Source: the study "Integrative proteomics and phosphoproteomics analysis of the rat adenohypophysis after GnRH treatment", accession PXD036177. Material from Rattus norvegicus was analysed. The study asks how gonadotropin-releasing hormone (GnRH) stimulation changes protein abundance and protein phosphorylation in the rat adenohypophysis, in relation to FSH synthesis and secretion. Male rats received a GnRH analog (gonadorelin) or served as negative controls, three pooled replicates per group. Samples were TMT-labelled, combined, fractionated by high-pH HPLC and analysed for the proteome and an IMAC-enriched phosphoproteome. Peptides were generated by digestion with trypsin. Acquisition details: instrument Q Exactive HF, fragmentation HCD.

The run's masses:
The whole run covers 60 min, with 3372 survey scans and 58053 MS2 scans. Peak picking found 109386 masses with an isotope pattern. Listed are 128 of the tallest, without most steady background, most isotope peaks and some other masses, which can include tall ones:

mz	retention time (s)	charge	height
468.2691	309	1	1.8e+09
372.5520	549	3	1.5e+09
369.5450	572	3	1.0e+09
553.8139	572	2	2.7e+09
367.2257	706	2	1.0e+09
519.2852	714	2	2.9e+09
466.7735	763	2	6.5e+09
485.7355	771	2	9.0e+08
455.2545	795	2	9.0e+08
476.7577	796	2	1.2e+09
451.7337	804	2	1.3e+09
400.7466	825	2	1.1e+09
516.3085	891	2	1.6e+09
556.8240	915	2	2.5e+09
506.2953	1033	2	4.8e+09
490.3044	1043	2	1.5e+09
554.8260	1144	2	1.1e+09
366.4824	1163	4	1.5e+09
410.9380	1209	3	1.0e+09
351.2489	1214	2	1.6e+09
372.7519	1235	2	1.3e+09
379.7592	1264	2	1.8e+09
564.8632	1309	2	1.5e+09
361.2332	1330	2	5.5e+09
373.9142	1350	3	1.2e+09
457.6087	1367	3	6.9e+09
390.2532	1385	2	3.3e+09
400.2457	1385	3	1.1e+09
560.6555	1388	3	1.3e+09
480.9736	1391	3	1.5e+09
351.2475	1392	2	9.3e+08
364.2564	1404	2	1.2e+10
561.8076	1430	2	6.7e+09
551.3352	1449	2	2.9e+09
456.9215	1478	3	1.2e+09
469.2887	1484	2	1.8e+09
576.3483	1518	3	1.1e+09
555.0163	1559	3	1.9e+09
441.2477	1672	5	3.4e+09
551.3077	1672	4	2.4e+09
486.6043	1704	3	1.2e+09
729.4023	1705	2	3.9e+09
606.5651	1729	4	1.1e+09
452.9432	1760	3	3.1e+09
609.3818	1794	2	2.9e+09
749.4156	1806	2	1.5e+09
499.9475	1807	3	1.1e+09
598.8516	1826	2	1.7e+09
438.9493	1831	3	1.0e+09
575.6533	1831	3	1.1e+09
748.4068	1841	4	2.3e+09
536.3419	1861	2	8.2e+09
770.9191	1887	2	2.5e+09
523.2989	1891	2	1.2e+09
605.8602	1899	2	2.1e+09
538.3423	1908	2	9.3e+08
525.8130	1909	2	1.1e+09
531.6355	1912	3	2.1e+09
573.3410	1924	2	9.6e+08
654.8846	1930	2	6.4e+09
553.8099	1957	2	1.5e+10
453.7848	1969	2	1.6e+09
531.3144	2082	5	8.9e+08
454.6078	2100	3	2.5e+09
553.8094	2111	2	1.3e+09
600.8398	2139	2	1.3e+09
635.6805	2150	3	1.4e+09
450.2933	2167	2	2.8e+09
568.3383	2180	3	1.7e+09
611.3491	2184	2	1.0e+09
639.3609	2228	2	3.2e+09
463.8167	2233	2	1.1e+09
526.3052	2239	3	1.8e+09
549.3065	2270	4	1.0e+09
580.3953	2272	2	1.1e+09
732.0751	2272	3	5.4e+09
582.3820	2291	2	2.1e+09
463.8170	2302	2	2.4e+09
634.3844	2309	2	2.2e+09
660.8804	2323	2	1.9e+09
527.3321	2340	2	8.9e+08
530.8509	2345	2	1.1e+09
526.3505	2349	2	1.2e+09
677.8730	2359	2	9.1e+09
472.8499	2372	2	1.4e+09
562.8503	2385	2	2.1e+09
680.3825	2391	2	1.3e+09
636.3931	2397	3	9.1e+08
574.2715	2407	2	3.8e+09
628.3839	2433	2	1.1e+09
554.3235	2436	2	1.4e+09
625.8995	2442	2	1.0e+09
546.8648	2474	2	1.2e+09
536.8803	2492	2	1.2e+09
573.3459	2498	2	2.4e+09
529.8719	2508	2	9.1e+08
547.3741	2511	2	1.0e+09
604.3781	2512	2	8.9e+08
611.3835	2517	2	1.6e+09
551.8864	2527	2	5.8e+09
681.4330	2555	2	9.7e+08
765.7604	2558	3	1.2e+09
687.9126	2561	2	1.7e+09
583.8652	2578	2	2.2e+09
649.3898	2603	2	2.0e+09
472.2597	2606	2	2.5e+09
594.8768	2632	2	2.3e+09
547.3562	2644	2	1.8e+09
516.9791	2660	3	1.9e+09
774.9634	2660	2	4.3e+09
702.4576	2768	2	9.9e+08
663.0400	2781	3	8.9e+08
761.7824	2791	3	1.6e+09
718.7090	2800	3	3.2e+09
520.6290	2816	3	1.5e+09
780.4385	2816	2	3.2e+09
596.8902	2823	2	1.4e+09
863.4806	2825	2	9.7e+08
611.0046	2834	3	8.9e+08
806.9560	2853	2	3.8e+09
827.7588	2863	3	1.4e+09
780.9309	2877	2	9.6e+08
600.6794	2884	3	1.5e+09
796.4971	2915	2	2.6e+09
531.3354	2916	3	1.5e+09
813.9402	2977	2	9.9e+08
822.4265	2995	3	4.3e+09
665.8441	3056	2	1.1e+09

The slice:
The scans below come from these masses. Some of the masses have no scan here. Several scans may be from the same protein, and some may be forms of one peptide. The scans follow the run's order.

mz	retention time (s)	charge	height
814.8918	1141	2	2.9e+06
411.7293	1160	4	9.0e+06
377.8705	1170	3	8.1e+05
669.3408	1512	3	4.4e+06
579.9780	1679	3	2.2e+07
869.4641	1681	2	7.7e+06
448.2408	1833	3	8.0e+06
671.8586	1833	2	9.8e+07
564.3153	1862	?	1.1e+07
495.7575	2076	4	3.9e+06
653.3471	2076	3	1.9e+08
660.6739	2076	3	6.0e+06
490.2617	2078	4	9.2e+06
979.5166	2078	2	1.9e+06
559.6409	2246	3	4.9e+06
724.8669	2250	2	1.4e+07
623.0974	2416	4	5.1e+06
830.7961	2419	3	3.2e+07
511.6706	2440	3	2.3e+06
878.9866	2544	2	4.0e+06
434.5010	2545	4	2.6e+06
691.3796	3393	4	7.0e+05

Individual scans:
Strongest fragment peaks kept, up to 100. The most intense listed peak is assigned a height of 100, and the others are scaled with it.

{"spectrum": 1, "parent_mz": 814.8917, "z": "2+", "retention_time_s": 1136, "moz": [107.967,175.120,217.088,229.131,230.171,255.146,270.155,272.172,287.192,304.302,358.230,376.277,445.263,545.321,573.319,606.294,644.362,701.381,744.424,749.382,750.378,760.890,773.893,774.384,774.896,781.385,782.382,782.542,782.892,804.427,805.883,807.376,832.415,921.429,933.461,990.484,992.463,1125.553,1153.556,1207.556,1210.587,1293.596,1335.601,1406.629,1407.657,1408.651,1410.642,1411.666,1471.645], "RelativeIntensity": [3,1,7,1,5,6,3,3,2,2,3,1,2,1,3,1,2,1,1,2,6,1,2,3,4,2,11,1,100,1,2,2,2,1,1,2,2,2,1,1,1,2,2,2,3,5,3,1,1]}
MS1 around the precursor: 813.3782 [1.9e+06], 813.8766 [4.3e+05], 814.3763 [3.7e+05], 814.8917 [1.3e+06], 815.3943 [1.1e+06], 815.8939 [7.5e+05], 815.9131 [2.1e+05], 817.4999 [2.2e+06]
Explained peaks: y(1) 175.120, y(2) 272.172, b(1) 287.192, b(2) 358.230, b(3) 445.263, b(4) 573.319, b(5) 644.362, b(6) 701.381, b(7) 832.415, b(8) 933.461, b(9) 990.484, b(10) 1153.556, b(11) 1210.587, y(2)-NH3 255.146, y(9)-CH4SO 921.429, y(10)-CH4SO 992.463, y(12)-CH4SO 1207.556, a(7) 804.427, a(10) 1125.553, p-CH4SO(2+) 782.892, p-H2O(2+) 805.883, whole tag 230.171
Candidate sequences:
1) [TMT6plex]-GASQAGMTGYGM[Oxidation]PR	strong

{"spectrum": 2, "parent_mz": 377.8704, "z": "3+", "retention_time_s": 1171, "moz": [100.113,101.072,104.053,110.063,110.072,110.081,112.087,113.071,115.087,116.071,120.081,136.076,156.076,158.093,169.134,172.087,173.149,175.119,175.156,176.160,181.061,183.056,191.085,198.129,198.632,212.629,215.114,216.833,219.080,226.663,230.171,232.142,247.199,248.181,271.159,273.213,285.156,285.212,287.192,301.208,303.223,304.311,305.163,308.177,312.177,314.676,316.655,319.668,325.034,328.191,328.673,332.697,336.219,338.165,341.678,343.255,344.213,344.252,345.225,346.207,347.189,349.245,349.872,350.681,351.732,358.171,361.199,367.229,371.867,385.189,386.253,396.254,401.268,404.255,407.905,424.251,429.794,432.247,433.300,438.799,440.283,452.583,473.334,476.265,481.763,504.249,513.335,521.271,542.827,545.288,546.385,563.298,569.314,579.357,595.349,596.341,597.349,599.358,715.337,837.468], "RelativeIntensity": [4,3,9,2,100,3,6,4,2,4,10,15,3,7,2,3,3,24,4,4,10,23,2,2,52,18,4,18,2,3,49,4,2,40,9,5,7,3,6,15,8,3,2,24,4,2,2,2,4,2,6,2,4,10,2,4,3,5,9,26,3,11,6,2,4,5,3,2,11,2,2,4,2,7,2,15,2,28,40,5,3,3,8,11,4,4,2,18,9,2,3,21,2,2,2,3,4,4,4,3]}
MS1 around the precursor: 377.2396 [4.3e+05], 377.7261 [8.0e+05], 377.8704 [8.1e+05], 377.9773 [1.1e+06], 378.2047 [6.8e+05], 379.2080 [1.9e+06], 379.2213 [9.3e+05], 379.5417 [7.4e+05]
Explained peaks: y(1) 175.119, y(2) 232.142, y(3) 345.225, y(4) 476.265, y(5) 563.298, y(6)(2+) 350.681, b(1) 301.208, b(2) 432.247, b(3) 569.314, b(3)(2+) 285.156, b(4)(2+) 328.673, y(1)-NH3 158.093, y(2)-NH3 215.114, y(5)-H2O 545.288, y(6)-H2O(2+) 341.678, b(4)-H2O(2+) 319.668, b(5)-H2O(2+) 385.189, a(1) 273.213, a(2) 404.255, p-H2O(3+) 371.867, Imm-M 104.053, Imm-H 110.072, Imm-R-NH3 112.087, whole tag 230.171
Candidate sequences:
1) [TMT6plex]-AMHSMLGR	very strong

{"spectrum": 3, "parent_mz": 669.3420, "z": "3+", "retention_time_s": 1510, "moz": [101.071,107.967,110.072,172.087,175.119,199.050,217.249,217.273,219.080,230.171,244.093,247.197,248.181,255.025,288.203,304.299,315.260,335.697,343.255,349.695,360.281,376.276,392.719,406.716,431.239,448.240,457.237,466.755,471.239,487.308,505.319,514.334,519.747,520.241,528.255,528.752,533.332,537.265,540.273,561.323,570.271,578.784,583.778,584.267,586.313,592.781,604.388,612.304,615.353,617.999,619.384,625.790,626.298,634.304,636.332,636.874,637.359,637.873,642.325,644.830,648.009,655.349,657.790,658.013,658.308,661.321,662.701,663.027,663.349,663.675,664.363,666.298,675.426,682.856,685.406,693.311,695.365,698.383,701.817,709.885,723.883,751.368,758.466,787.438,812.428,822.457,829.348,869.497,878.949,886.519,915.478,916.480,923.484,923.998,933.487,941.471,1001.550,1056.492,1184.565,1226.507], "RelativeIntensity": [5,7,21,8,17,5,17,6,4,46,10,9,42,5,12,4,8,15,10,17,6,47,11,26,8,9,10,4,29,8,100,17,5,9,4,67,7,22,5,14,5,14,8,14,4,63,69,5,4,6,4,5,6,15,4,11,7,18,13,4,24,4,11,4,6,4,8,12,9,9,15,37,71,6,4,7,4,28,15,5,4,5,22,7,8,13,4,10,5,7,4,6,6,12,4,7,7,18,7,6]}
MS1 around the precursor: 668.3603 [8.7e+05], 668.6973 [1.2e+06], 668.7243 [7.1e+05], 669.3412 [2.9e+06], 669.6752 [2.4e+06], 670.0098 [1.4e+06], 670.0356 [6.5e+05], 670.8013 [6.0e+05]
Explained peaks: y(1) 376.276, y(2) 505.319, y(3) 604.388, y(4) 675.426, y(5) 822.457, b(1) 448.240, b(2) 561.323, b(3) 698.383, b(3)(2+) 349.695, b(4) 812.428, b(4)(2+) 406.716, b(5) 941.471, b(5)(2+) 471.239, b(6) 1056.492, b(6)(2+) 528.752, b(7) 1184.565, b(7)(2+) 592.781, b(8)(2+) 666.298, b(9)(2+) 701.817, y(2)-H2O 487.308, y(5)-CH4SO 758.466, y(6)-CH4SO 886.519, y(6)-NH3 933.487, y(6)-H2O(2+) 466.755, y(7)-CH4SO 1001.550, b(6)-H2O(2+) 519.747, b(6)-NH3(2+) 520.241, b(7)-H2O(2+) 583.778, b(7)-NH3(2+) 584.267, b(8)-NH3(2+) 657.790, b(9)-NH3(2+) 693.311, a(2) 533.332, p-CH4SO(3+) 648.009, int M[Oxidation]A 219.080, int NE 244.093, Imm-Q 101.071, Imm-H 110.072, whole tag 230.171
Candidate sequences:
1) [TMT6plex]-W[Dioxidation]LHNEDQM[Oxidation]AVEK[TMT6plex]	strong

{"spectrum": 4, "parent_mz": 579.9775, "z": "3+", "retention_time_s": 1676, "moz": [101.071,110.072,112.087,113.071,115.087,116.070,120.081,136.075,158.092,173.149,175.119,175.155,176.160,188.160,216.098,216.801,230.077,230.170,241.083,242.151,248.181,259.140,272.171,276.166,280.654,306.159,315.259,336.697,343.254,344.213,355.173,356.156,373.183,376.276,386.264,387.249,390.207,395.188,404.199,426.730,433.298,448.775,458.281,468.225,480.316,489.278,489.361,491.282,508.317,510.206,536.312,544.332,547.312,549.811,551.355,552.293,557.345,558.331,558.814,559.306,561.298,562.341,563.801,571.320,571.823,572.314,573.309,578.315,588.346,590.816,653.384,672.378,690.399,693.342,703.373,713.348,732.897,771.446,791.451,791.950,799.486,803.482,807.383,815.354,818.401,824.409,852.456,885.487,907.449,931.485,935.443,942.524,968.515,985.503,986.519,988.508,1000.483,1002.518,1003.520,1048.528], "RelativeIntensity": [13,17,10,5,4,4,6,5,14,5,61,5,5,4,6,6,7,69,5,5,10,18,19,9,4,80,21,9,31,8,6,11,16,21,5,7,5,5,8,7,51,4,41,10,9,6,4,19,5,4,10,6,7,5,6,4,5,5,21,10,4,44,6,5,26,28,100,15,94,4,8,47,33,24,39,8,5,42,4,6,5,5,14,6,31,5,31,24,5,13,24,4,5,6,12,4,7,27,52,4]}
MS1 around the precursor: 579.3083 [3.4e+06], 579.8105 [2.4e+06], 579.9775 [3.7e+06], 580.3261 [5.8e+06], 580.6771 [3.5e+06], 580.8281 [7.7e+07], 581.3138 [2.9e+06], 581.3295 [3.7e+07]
Explained peaks: y(1) 376.276, y(2) 433.298, y(3) 562.341, y(4) 690.399, y(5) 803.482, b(1) 344.213, b(2) 491.282, b(3) 578.315, b(4) 693.342, b(5) 807.383, b(6) 935.443, b(7) 1048.528, y(3)-H2O 544.332, y(4)-H2O(2+) 336.697, a(6) 907.449, Imm-Q 101.071, Imm-F 120.081, whole tag 230.170
Candidate sequences:
1) [TMT6plex]-NFSDNQLQEGK[TMT6plex]	very strong
Probably mixed in: [TMT6plex]-IDDVVNTR (2+, m/z 580.83): y(1) 175.119, y(2) 276.166, y(3) 390.207, b(2) 458.281, y(4) 489.278, b(3) 573.309, y(5) 588.346, b(4) 672.378, y(6) 703.373, b(5) 771.446, y(7) 818.401, b(6) 885.487

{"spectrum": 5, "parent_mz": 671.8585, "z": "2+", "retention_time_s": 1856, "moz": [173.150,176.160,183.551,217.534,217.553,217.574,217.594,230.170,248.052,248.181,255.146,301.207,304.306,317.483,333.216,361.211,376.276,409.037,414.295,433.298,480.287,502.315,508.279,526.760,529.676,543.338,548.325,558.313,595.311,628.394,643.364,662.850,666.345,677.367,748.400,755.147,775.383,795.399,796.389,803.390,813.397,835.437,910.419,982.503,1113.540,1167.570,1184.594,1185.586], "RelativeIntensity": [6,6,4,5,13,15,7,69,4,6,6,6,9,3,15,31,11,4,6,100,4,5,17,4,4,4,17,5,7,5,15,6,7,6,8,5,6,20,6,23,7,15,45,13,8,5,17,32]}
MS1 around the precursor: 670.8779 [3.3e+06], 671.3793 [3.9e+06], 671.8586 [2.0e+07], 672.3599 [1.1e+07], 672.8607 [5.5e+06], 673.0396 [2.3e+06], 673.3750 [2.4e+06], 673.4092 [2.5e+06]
Explained peaks: y(1) 376.276, y(2) 433.298, y(3) 548.325, y(4) 677.367, y(5) 748.400, y(6) 835.437, y(7) 982.503, b(1) 361.211, b(2) 508.279, b(3) 595.311, b(4) 666.345, b(5) 795.399, b(6) 910.419, a(1) 333.216, a(2) 480.287, p-H2O(2+) 662.850, whole tag 230.170
Candidate sequences:
1) [TMT6plex]-MFSAEN[Deamidated]GK[TMT6plex]	very strong

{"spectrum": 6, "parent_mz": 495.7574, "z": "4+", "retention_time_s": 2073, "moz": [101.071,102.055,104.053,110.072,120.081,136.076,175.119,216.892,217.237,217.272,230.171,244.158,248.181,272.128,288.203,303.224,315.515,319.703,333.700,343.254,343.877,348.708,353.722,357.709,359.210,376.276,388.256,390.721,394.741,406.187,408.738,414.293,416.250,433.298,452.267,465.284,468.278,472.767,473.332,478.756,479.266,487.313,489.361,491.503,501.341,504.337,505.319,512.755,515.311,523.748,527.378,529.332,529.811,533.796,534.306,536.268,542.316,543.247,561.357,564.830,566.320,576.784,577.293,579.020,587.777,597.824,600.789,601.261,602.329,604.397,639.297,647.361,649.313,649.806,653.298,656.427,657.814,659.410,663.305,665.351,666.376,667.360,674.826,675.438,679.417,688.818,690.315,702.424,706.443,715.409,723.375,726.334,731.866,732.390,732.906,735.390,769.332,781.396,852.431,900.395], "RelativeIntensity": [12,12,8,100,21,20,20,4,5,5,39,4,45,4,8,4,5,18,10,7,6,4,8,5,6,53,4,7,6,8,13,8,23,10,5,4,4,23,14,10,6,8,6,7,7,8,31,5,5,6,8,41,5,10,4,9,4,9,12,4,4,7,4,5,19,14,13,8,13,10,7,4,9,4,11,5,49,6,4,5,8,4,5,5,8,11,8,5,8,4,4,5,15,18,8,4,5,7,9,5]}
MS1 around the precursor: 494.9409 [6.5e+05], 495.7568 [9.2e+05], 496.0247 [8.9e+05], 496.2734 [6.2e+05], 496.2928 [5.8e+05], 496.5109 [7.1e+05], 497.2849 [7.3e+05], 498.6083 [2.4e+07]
Relative to scan 3, the neutral mass is about 26.00 Da lighter. Shared peaks include scan 3's y(1) and y(2). Moved by the same mass, divided by the ion's charge: scan 3's b(8)(2+) to 653.298, b(9)(2+) to 688.818.
Explained peaks: y(1) 376.276, y(2) 505.319, y(7)(2+) 536.268, y(8)(2+) 600.789, y(9)(2+) 657.814, b(1) 416.250, b(2) 529.332, b(3)(2+) 333.700, b(4)(2+) 390.721, b(6)(2+) 523.748, b(7)(2+) 587.777, b(8)(2+) 653.298, b(9)(2+) 688.818, y(2)-H2O 487.313, y(2)-H2O(2+) 244.158, a(1) 388.256, a(2) 501.341, p-NH3(4+) 491.503, Imm-Q 101.071, Imm-E 102.055, Imm-M 104.053, Imm-H 110.072, whole tag 230.171
Candidate sequences:
1) [TMT6plex]-WLHNEDQMAVEK[TMT6plex] with a sodium ion in place of a proton (+21.982 Da); the site is not settled	strong

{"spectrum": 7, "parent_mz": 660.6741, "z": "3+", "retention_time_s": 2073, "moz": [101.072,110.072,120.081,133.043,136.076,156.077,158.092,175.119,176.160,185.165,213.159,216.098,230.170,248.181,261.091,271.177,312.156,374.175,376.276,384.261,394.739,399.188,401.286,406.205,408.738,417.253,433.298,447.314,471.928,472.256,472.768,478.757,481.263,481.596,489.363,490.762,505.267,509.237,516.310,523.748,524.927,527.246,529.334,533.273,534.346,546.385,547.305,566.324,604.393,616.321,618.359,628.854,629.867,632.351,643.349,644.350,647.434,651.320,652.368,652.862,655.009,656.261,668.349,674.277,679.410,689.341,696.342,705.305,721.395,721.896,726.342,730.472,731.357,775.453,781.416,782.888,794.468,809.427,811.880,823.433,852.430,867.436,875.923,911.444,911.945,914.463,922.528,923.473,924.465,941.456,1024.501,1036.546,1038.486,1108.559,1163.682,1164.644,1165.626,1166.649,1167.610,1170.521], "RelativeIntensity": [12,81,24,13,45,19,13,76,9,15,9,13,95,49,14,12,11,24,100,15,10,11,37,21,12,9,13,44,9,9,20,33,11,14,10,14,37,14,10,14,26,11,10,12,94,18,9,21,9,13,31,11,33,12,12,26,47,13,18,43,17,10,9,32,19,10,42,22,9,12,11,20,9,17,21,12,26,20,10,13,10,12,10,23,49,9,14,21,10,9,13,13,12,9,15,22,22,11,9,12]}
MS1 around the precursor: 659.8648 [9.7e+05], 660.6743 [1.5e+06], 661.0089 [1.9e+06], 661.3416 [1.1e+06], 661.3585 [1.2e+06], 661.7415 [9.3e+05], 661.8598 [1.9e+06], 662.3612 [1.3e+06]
Explained peaks: no assignments
Candidate sequences: none found

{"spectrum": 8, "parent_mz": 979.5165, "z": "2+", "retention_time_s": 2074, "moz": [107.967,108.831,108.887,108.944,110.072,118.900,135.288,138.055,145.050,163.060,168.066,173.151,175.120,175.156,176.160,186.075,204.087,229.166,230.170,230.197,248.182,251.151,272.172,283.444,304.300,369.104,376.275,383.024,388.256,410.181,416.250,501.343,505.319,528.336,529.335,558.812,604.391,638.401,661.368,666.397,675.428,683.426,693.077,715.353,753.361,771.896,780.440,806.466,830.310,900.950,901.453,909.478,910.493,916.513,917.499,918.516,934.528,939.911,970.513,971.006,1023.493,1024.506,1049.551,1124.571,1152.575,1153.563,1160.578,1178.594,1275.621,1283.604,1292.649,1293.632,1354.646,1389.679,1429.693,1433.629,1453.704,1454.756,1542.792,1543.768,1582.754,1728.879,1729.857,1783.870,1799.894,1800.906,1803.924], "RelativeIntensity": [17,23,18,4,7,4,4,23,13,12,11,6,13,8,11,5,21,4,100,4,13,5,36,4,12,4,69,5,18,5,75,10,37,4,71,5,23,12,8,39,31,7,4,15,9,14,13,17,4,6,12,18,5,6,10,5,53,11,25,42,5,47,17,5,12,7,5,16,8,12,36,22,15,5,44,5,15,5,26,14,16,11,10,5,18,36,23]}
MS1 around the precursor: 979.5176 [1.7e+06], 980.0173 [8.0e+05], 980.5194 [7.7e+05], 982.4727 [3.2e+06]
Relative to scan 6, this peptide measures about 21.98 Da lighter. The peaks in common include scan 6's b(1), b(2), y(1) and y(2).
Explained peaks: y(1) 376.275, y(2) 505.319, y(3) 604.391, y(4) 675.428, y(5) 806.466, y(6) 934.528, y(7) 1049.551, y(8) 1178.594, y(9) 1292.649, y(10) 1429.693, y(10)(2+) 715.353, y(11) 1542.792, y(11)(2+) 771.896, b(1) 416.250, b(2) 529.335, b(3) 666.397, b(4) 780.440, b(5) 909.478, b(6) 1024.506, b(7) 1152.575, b(8) 1283.604, b(9) 1354.646, b(10) 1453.704, b(11) 1582.754, y(6)-H2O 916.513, y(6)-NH3 917.499, y(8)-H2O 1160.578, y(9)-NH3 1275.621, a(1) 388.256, a(2) 501.343, a(3) 638.401, a(7) 1124.571, p-H2O(2+) 970.513, p-NH3(2+) 971.006, int LH 251.151, Imm-H 110.072, whole tag 230.170
Candidate sequences:
1) [TMT6plex]-WLHNEDQMAVEK[TMT6plex]	very strong

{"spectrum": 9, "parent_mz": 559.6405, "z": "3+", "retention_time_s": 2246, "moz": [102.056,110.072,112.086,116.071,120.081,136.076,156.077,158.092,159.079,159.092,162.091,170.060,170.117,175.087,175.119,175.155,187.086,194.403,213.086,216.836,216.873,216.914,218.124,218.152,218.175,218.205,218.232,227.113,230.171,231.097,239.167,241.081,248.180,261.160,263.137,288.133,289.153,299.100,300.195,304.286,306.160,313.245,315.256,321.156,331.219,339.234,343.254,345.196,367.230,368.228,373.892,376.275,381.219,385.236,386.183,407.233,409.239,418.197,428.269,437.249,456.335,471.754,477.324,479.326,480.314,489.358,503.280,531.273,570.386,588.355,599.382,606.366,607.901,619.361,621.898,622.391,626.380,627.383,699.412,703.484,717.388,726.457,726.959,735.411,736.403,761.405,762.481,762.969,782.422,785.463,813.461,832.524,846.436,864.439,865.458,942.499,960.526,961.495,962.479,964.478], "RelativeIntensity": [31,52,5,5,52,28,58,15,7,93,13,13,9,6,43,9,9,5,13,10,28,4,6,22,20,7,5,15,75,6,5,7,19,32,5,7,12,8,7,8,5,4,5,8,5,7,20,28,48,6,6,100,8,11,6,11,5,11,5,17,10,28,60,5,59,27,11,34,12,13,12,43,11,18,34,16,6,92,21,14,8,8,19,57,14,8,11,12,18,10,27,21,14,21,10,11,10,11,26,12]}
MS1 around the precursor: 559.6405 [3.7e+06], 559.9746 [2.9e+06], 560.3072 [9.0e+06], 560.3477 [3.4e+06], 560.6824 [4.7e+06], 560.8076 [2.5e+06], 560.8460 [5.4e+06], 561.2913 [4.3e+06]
Explained peaks: y(1) 376.275, y(2) 477.324, y(2)(2+) 239.167, y(3) 606.366, y(4) 735.411, b(1) 367.230, b(2) 480.314, b(3) 627.383, b(4) 813.461, b(4)(2+) 407.233, b(5) 942.499, b(5)(2+) 471.754, y(3)-H2O 588.355, y(5)-H2O 846.436, a(1) 339.234, a(3) 599.382, a(4) 785.463, int ET-H2O 213.086, int ET 231.097, int LF 261.160, Imm-E 102.056, Imm-H 110.072, Imm-F 120.081, Imm-W 159.092, whole tag 230.171
Candidate sequences:
1) [TMT6plex]-HLFWEEETK[TMT6plex]	very strong

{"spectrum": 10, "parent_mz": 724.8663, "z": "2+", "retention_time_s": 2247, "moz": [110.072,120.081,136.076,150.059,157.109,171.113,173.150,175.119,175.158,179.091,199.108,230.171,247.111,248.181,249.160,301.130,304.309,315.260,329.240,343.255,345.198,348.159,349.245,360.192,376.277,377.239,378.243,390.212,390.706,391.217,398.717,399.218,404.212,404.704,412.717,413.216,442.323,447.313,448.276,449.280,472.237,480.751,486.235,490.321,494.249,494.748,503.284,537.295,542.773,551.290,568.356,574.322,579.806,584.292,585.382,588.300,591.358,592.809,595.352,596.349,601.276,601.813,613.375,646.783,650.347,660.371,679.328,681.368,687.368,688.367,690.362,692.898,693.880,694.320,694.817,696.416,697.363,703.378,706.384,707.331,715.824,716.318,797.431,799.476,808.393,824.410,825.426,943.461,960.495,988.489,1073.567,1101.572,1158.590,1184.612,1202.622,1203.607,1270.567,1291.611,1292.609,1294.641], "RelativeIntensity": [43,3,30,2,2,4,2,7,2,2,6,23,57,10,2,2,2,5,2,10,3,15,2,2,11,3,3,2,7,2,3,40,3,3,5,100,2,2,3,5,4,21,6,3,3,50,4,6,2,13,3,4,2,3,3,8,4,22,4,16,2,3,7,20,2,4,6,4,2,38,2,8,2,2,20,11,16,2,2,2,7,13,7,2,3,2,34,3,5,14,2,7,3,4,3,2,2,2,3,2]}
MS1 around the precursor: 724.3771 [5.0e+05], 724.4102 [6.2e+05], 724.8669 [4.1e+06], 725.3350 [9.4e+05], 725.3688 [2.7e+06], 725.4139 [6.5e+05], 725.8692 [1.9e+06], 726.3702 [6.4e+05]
Explained peaks: y(1) 150.059, y(2) 247.111, y(3) 348.159, b(1) 343.255, b(2) 503.284, b(3) 574.322, b(4) 688.367, b(5) 825.426, b(5)(2+) 413.216, b(6) 988.489, b(6)(2+) 494.748, b(7) 1101.572, b(7)(2+) 551.290, b(8) 1202.622, b(8)(2+) 601.813, b(9)(2+) 650.347, b(5)-NH3 808.393, b(5)-H2O(2+) 404.212, b(5)-NH3(2+) 404.704, b(6)-NH3(2+) 486.235, b(7)-NH3(2+) 542.773, b(8)-H2O 1184.612, b(8)-H2O(2+) 592.809, a(1) 315.260, a(4) 660.371, a(5) 797.431, a(6) 960.495, int TP-CO 171.113, int TP 199.108, int HY 301.130, Imm-H 110.072, Imm-Y 136.076, whole tag 230.171
Candidate sequences:
1) [TMT6plex]-IC[Carbamidomethyl]ANHYITPM	very strong

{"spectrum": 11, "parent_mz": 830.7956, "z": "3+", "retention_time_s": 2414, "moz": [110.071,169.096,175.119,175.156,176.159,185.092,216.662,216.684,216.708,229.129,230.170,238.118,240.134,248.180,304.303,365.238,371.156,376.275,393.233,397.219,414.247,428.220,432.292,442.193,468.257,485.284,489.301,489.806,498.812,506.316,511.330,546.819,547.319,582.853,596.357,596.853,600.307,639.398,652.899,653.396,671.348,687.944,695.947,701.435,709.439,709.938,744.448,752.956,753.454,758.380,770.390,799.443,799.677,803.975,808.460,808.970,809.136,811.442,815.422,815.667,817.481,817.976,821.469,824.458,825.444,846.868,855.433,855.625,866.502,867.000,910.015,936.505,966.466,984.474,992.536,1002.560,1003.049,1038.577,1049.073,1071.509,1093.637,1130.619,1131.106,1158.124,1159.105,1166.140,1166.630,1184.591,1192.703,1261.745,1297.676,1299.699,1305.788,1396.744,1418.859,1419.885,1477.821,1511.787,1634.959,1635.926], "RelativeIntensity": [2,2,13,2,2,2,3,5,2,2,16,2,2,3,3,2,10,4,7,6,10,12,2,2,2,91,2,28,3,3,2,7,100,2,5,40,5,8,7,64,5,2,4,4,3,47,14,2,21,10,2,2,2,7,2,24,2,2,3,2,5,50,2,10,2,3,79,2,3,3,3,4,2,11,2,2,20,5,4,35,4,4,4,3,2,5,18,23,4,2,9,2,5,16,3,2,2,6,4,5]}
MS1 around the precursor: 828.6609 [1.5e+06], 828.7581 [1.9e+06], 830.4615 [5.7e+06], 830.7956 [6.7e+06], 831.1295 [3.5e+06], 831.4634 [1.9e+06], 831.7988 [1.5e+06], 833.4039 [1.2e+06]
Explained peaks: y(1) 175.119, y(4) 414.247, y(5) 485.284, y(6) 600.307, y(7) 671.348, y(8) 758.380, y(9) 855.433, y(9)(2+) 428.220, y(10) 984.474, y(11) 1071.509, y(12) 1184.591, y(13) 1297.676, y(14) 1396.744, y(17)(2+) 992.536, y(18)(2+) 1049.073, b(1) 393.233, b(2) 506.316, b(3)(2+) 432.292, b(4)(2+) 489.806, b(5) 1093.637, b(5)(2+) 547.319, b(6) 1192.703, b(6)(2+) 596.853, b(7) 1305.788, b(7)(2+) 653.396, b(8) 1418.859, b(8)(2+) 709.938, b(9)(2+) 753.454, b(10)(2+) 817.976, b(11)(2+) 866.502, b(12)(2+) 910.015, b(14)(2+) 1003.049, b(15)(2+) 1038.577, b(18)(2+) 1158.124, y(2)-NH3 229.129, y(4)-NH3 397.219, y(5)-NH3 468.257, y(10)-H2O 966.466, b(9)-H2O(2+) 744.448, b(10)-H2O(2+) 808.970, a(1) 365.238, p-H2O(3+) 824.458, int AP 169.096, int PS 185.092, int APA 240.134, int PSAD 371.156, int PSADA 442.193, whole tag 230.170, b(11)(2+) M+1 867.000
Candidate sequences:
1) [TMT6plex]-YIK[TMT6plex]DDVILSEPSADAPAAR via the M+1 peak	very strong

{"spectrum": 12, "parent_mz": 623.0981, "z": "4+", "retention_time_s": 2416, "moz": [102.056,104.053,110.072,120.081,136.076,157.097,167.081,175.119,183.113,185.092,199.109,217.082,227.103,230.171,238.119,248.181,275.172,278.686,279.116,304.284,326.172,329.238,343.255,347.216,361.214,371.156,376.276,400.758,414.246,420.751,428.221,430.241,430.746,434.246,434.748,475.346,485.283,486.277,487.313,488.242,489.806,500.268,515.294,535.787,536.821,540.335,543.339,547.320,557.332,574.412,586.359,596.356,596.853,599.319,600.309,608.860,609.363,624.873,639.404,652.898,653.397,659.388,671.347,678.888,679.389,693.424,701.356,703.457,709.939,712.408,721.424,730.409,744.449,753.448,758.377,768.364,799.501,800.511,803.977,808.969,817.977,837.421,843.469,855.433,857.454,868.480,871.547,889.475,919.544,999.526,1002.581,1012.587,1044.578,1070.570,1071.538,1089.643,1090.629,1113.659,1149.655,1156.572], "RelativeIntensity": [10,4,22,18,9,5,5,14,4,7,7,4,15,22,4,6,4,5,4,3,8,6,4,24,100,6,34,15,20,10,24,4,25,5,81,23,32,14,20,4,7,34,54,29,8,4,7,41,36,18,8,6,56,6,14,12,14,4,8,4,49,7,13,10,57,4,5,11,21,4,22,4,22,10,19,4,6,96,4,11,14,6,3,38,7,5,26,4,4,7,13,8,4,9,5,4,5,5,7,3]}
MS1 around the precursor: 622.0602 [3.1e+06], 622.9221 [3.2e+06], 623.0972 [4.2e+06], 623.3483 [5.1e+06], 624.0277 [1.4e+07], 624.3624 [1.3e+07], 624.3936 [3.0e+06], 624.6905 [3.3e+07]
Explained peaks: y(1) 175.119, y(4) 414.246, y(5) 485.283, y(6) 600.309, y(7) 671.347, y(8) 758.377, y(9) 855.433, y(9)(2+) 428.221, b(4)(2+) 489.806, b(5)(2+) 547.320, b(6)(2+) 596.853, b(7)(2+) 653.397, b(8)(2+) 709.939, b(9)(2+) 753.448, b(10)(2+) 817.977, y(9)-H2O 837.421, b(9)-H2O(2+) 744.449, b(10)-H2O(2+) 808.969, int PSAD 371.156, Imm-E 102.056, Imm-Y 136.076, whole tag 230.171
Candidate sequences:
1) [TMT6plex]-YIK[TMT6plex]DDVILSEPSADAPAAR	very strong
Probably mixed in: [TMT6plex]-VGTPHFMAPEVVK[TMT6plex] (3+, m/z 624.03): y(1) 376.276, y(2) 475.346, y(3) 574.412, y(4) 703.457, b(5) 721.424, y(5) 800.511, y(6) 871.547, b(7) 999.526, y(7) 1002.581, b(8) 1070.570, y(8) 1149.655

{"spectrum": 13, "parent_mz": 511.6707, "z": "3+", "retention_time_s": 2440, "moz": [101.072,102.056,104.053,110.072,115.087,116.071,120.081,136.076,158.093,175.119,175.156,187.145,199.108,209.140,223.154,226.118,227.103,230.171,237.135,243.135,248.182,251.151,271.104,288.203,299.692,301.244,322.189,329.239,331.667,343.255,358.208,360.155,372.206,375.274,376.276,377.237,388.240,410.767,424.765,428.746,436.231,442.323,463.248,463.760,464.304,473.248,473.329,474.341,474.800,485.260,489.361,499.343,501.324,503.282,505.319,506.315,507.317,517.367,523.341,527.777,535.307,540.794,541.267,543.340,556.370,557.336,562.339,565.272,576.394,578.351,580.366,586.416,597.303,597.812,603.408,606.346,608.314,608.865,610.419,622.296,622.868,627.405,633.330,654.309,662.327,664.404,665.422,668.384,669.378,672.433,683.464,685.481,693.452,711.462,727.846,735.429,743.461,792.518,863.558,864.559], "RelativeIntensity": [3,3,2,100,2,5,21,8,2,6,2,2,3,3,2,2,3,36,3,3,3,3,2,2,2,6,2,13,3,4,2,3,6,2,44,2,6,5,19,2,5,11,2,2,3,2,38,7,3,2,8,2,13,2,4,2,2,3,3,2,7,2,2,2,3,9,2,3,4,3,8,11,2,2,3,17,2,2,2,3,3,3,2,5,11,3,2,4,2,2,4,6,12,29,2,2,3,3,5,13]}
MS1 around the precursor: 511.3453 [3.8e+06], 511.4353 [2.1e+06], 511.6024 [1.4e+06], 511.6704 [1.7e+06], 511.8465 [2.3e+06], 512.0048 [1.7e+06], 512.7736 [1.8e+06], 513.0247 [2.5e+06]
Explained peaks: y(1) 376.276, y(2) 473.329, y(3) 586.416, y(4) 685.481, b(2) 388.240, b(3) 501.324, b(5) 711.462, b(6)(2+) 424.765, b(4)-H2O 580.366, b(5)-H2O 693.452, a(5) 683.464, int HV-CO 209.140, int LH-CO 223.154, int HV 237.135, int LH 251.151, Imm-H 110.072, whole tag 230.171
Candidate sequences:
1) [TMT6plex]-TGIPLHVLPK[TMT6plex]	very strong

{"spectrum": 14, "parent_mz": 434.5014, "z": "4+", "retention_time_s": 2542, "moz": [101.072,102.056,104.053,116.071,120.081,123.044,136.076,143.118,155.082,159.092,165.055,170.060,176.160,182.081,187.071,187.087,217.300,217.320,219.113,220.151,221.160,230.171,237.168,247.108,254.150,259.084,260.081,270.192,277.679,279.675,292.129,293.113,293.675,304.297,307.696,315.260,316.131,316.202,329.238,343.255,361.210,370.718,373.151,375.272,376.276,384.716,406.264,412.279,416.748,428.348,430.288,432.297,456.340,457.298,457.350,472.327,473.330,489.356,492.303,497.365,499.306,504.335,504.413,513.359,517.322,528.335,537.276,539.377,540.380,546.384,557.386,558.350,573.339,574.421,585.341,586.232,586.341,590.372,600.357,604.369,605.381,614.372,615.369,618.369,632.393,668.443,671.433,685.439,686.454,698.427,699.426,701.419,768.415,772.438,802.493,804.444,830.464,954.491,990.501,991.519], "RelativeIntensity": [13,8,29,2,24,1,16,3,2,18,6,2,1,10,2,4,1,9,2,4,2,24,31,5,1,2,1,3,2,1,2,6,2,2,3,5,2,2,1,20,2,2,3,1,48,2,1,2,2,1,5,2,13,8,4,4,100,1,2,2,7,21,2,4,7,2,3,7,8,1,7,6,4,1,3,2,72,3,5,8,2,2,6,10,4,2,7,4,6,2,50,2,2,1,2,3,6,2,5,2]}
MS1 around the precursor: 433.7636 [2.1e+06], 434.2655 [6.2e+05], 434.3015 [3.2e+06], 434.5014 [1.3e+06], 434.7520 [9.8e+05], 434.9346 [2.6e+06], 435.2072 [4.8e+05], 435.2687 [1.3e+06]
Explained peaks: y(1) 376.276, y(3) 504.335, y(4) 632.393, y(6) 802.493, b(1) 343.255, b(2) 430.288, b(3) 517.322, b(4) 618.369, b(5) 804.444, b(7) 990.501, y(4)-NH3 615.369, b(2)-H2O 412.279, b(3)-H2O 499.306, b(4)-H2O 600.357, a(1) 315.260, a(4) 590.372, int WEG 373.151, Imm-Q 101.072, Imm-E 102.056, Imm-W 159.092, whole tag 230.171
Candidate sequences:
1) [TMT6plex]-LSSTWEGIQAGK[TMT6plex]	very strong

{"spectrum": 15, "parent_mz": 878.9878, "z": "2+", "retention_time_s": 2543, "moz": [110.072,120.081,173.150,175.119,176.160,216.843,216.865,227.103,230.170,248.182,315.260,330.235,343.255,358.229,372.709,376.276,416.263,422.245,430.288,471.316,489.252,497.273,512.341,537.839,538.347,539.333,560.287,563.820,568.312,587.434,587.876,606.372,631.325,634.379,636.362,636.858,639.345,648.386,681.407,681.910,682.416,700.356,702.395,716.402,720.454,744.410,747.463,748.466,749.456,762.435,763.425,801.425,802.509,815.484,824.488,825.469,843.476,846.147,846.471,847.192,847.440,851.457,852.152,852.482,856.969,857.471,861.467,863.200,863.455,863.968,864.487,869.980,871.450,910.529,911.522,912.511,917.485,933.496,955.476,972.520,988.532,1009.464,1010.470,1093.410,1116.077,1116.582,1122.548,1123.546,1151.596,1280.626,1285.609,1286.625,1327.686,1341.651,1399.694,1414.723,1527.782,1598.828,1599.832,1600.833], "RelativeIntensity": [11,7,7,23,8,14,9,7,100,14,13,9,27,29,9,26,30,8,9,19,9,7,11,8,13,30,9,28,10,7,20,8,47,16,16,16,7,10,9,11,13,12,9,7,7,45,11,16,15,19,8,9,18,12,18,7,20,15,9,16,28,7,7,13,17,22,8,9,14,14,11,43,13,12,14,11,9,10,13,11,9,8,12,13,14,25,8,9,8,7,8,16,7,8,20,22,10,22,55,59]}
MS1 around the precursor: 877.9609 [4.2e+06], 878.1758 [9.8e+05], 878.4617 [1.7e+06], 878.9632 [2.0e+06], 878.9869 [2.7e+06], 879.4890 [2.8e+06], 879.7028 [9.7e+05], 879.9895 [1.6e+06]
Explained peaks: no assignments
Candidate sequences: unassigned

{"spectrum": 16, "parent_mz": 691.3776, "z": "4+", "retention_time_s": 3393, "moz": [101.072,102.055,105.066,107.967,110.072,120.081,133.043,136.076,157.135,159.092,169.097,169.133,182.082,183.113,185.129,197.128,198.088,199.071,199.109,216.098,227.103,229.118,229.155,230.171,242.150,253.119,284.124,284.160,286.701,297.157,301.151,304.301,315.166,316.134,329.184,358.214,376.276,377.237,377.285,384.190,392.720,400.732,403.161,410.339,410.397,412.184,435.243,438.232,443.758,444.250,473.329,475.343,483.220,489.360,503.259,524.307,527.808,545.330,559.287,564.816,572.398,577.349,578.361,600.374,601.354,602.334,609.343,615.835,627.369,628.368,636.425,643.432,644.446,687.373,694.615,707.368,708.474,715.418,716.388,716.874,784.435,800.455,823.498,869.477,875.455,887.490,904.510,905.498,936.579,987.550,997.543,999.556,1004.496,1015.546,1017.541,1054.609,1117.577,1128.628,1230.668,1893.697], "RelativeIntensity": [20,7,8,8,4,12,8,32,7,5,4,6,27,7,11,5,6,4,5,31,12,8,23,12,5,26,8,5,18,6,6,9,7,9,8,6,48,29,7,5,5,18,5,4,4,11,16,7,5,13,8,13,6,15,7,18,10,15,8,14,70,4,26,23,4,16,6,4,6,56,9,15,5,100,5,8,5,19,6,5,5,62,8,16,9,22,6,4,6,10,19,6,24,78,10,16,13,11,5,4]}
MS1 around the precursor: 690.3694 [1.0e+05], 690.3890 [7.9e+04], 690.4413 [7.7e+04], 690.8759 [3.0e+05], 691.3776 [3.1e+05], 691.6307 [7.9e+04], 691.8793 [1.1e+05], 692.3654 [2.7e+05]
Explained peaks: y(1) 376.276, y(2) 475.343, y(3) 572.398, y(3)(2+) 286.701, y(4) 643.432, y(8) 1054.609, y(8)(2+) 527.808, y(9)(2+) 609.343, b(3) 503.259, b(4) 602.334, b(5) 715.418, b(6) 875.455, b(7) 1004.496, b(8) 1117.577, b(9) 1230.668, int PEG 284.124, int QAP 297.157, int INS 315.166, int LC[Carbamidomethyl]E 403.161, int PEGQ 412.184, int PEGQA 483.220, Imm-Q 101.072, Imm-E 102.055, Imm-C(cam) 133.043, Imm-Y 136.076, whole tag 230.171
Candidate sequences:
1) [TMT6plex]-DGTVLC[Carbamidomethyl]ELINSLYPEGQAPVK[TMT6plex] via the M+1 peak	strong
2) [TMT6plex]-DGTVLC[Carbamidomethyl]ELIN[Deamidated]SLYPEGQAPVK[TMT6plex]	very weak

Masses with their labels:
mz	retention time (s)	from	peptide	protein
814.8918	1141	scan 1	[TMT6plex]-GASQAGMTGYGM[Oxidation]PR	Tagln2 (or a close relative)
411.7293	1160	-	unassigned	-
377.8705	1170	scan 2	[TMT6plex]-AMHSMLGR	Mipep
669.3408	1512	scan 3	[TMT6plex]-W[Dioxidation]LHNEDQM[Oxidation]AVEK[TMT6plex]	Taldo1
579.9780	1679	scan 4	[TMT6plex]-NFSDNQLQEGK[TMT6plex]	Tagln2
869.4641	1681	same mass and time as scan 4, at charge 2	[TMT6plex]-NFSDNQLQEGK[TMT6plex]	Tagln2
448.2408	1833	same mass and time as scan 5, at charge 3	[TMT6plex]-MFSAEN[Deamidated]GK[TMT6plex]	Taldo1
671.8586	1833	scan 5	[TMT6plex]-MFSAEN[Deamidated]GK[TMT6plex]	Taldo1
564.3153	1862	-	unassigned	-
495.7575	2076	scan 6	[TMT6plex]-WLHNEDQMAVEK[TMT6plex] with a sodium ion in place of a proton (+21.982 Da) (unlocalised)	Taldo1
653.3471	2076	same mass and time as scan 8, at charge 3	[TMT6plex]-WLHNEDQMAVEK[TMT6plex]	Taldo1
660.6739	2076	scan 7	unassigned	-
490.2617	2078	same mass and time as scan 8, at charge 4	[TMT6plex]-WLHNEDQMAVEK[TMT6plex]	Taldo1
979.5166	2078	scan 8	[TMT6plex]-WLHNEDQMAVEK[TMT6plex]	Taldo1
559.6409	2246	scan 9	[TMT6plex]-HLFWEEETK[TMT6plex]	Ltv1
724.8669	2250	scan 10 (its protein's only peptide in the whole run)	[TMT6plex]-IC[Carbamidomethyl]ANHYITPM	Ranbp1 (rests on one peptide)
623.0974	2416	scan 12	[TMT6plex]-YIK[TMT6plex]DDVILSEPSADAPAAR	Itm2b
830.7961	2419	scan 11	[TMT6plex]-YIK[TMT6plex]DDVILSEPSADAPAAR via the M+1 peak	Itm2b
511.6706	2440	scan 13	[TMT6plex]-TGIPLHVLPK[TMT6plex]	Ltv1
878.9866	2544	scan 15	unassigned	-
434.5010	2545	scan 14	[TMT6plex]-LSSTWEGIQAGK[TMT6plex]	Taldo1
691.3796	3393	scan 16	[TMT6plex]-DGTVLC[Carbamidomethyl]ELINSLYPEGQAPVK[TMT6plex] via the M+1 peak	Tagln2

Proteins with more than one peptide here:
- Scans 1, 4 and 16: 3 peptides of Transgelin-2 (Tagln2, Q5XFX0). These scans cover residues 58-78, 161-171 and 183-196 of its 199 residues. 1 of the peptides could also come from a close relative.
- Scans 3, 5, 6, 8 and 14: 3 peptides of Transaldolase (Taldo1, Q9EQS0). These scans cover residues 143-154, 296-307 and 330-337 of its 337 residues.
- Scans 9 and 13: 2 peptides of Protein LTV1 homolog (Ltv1, Q68FR7). These scans cover residues 224-232 and 377-386 of its 470 residues.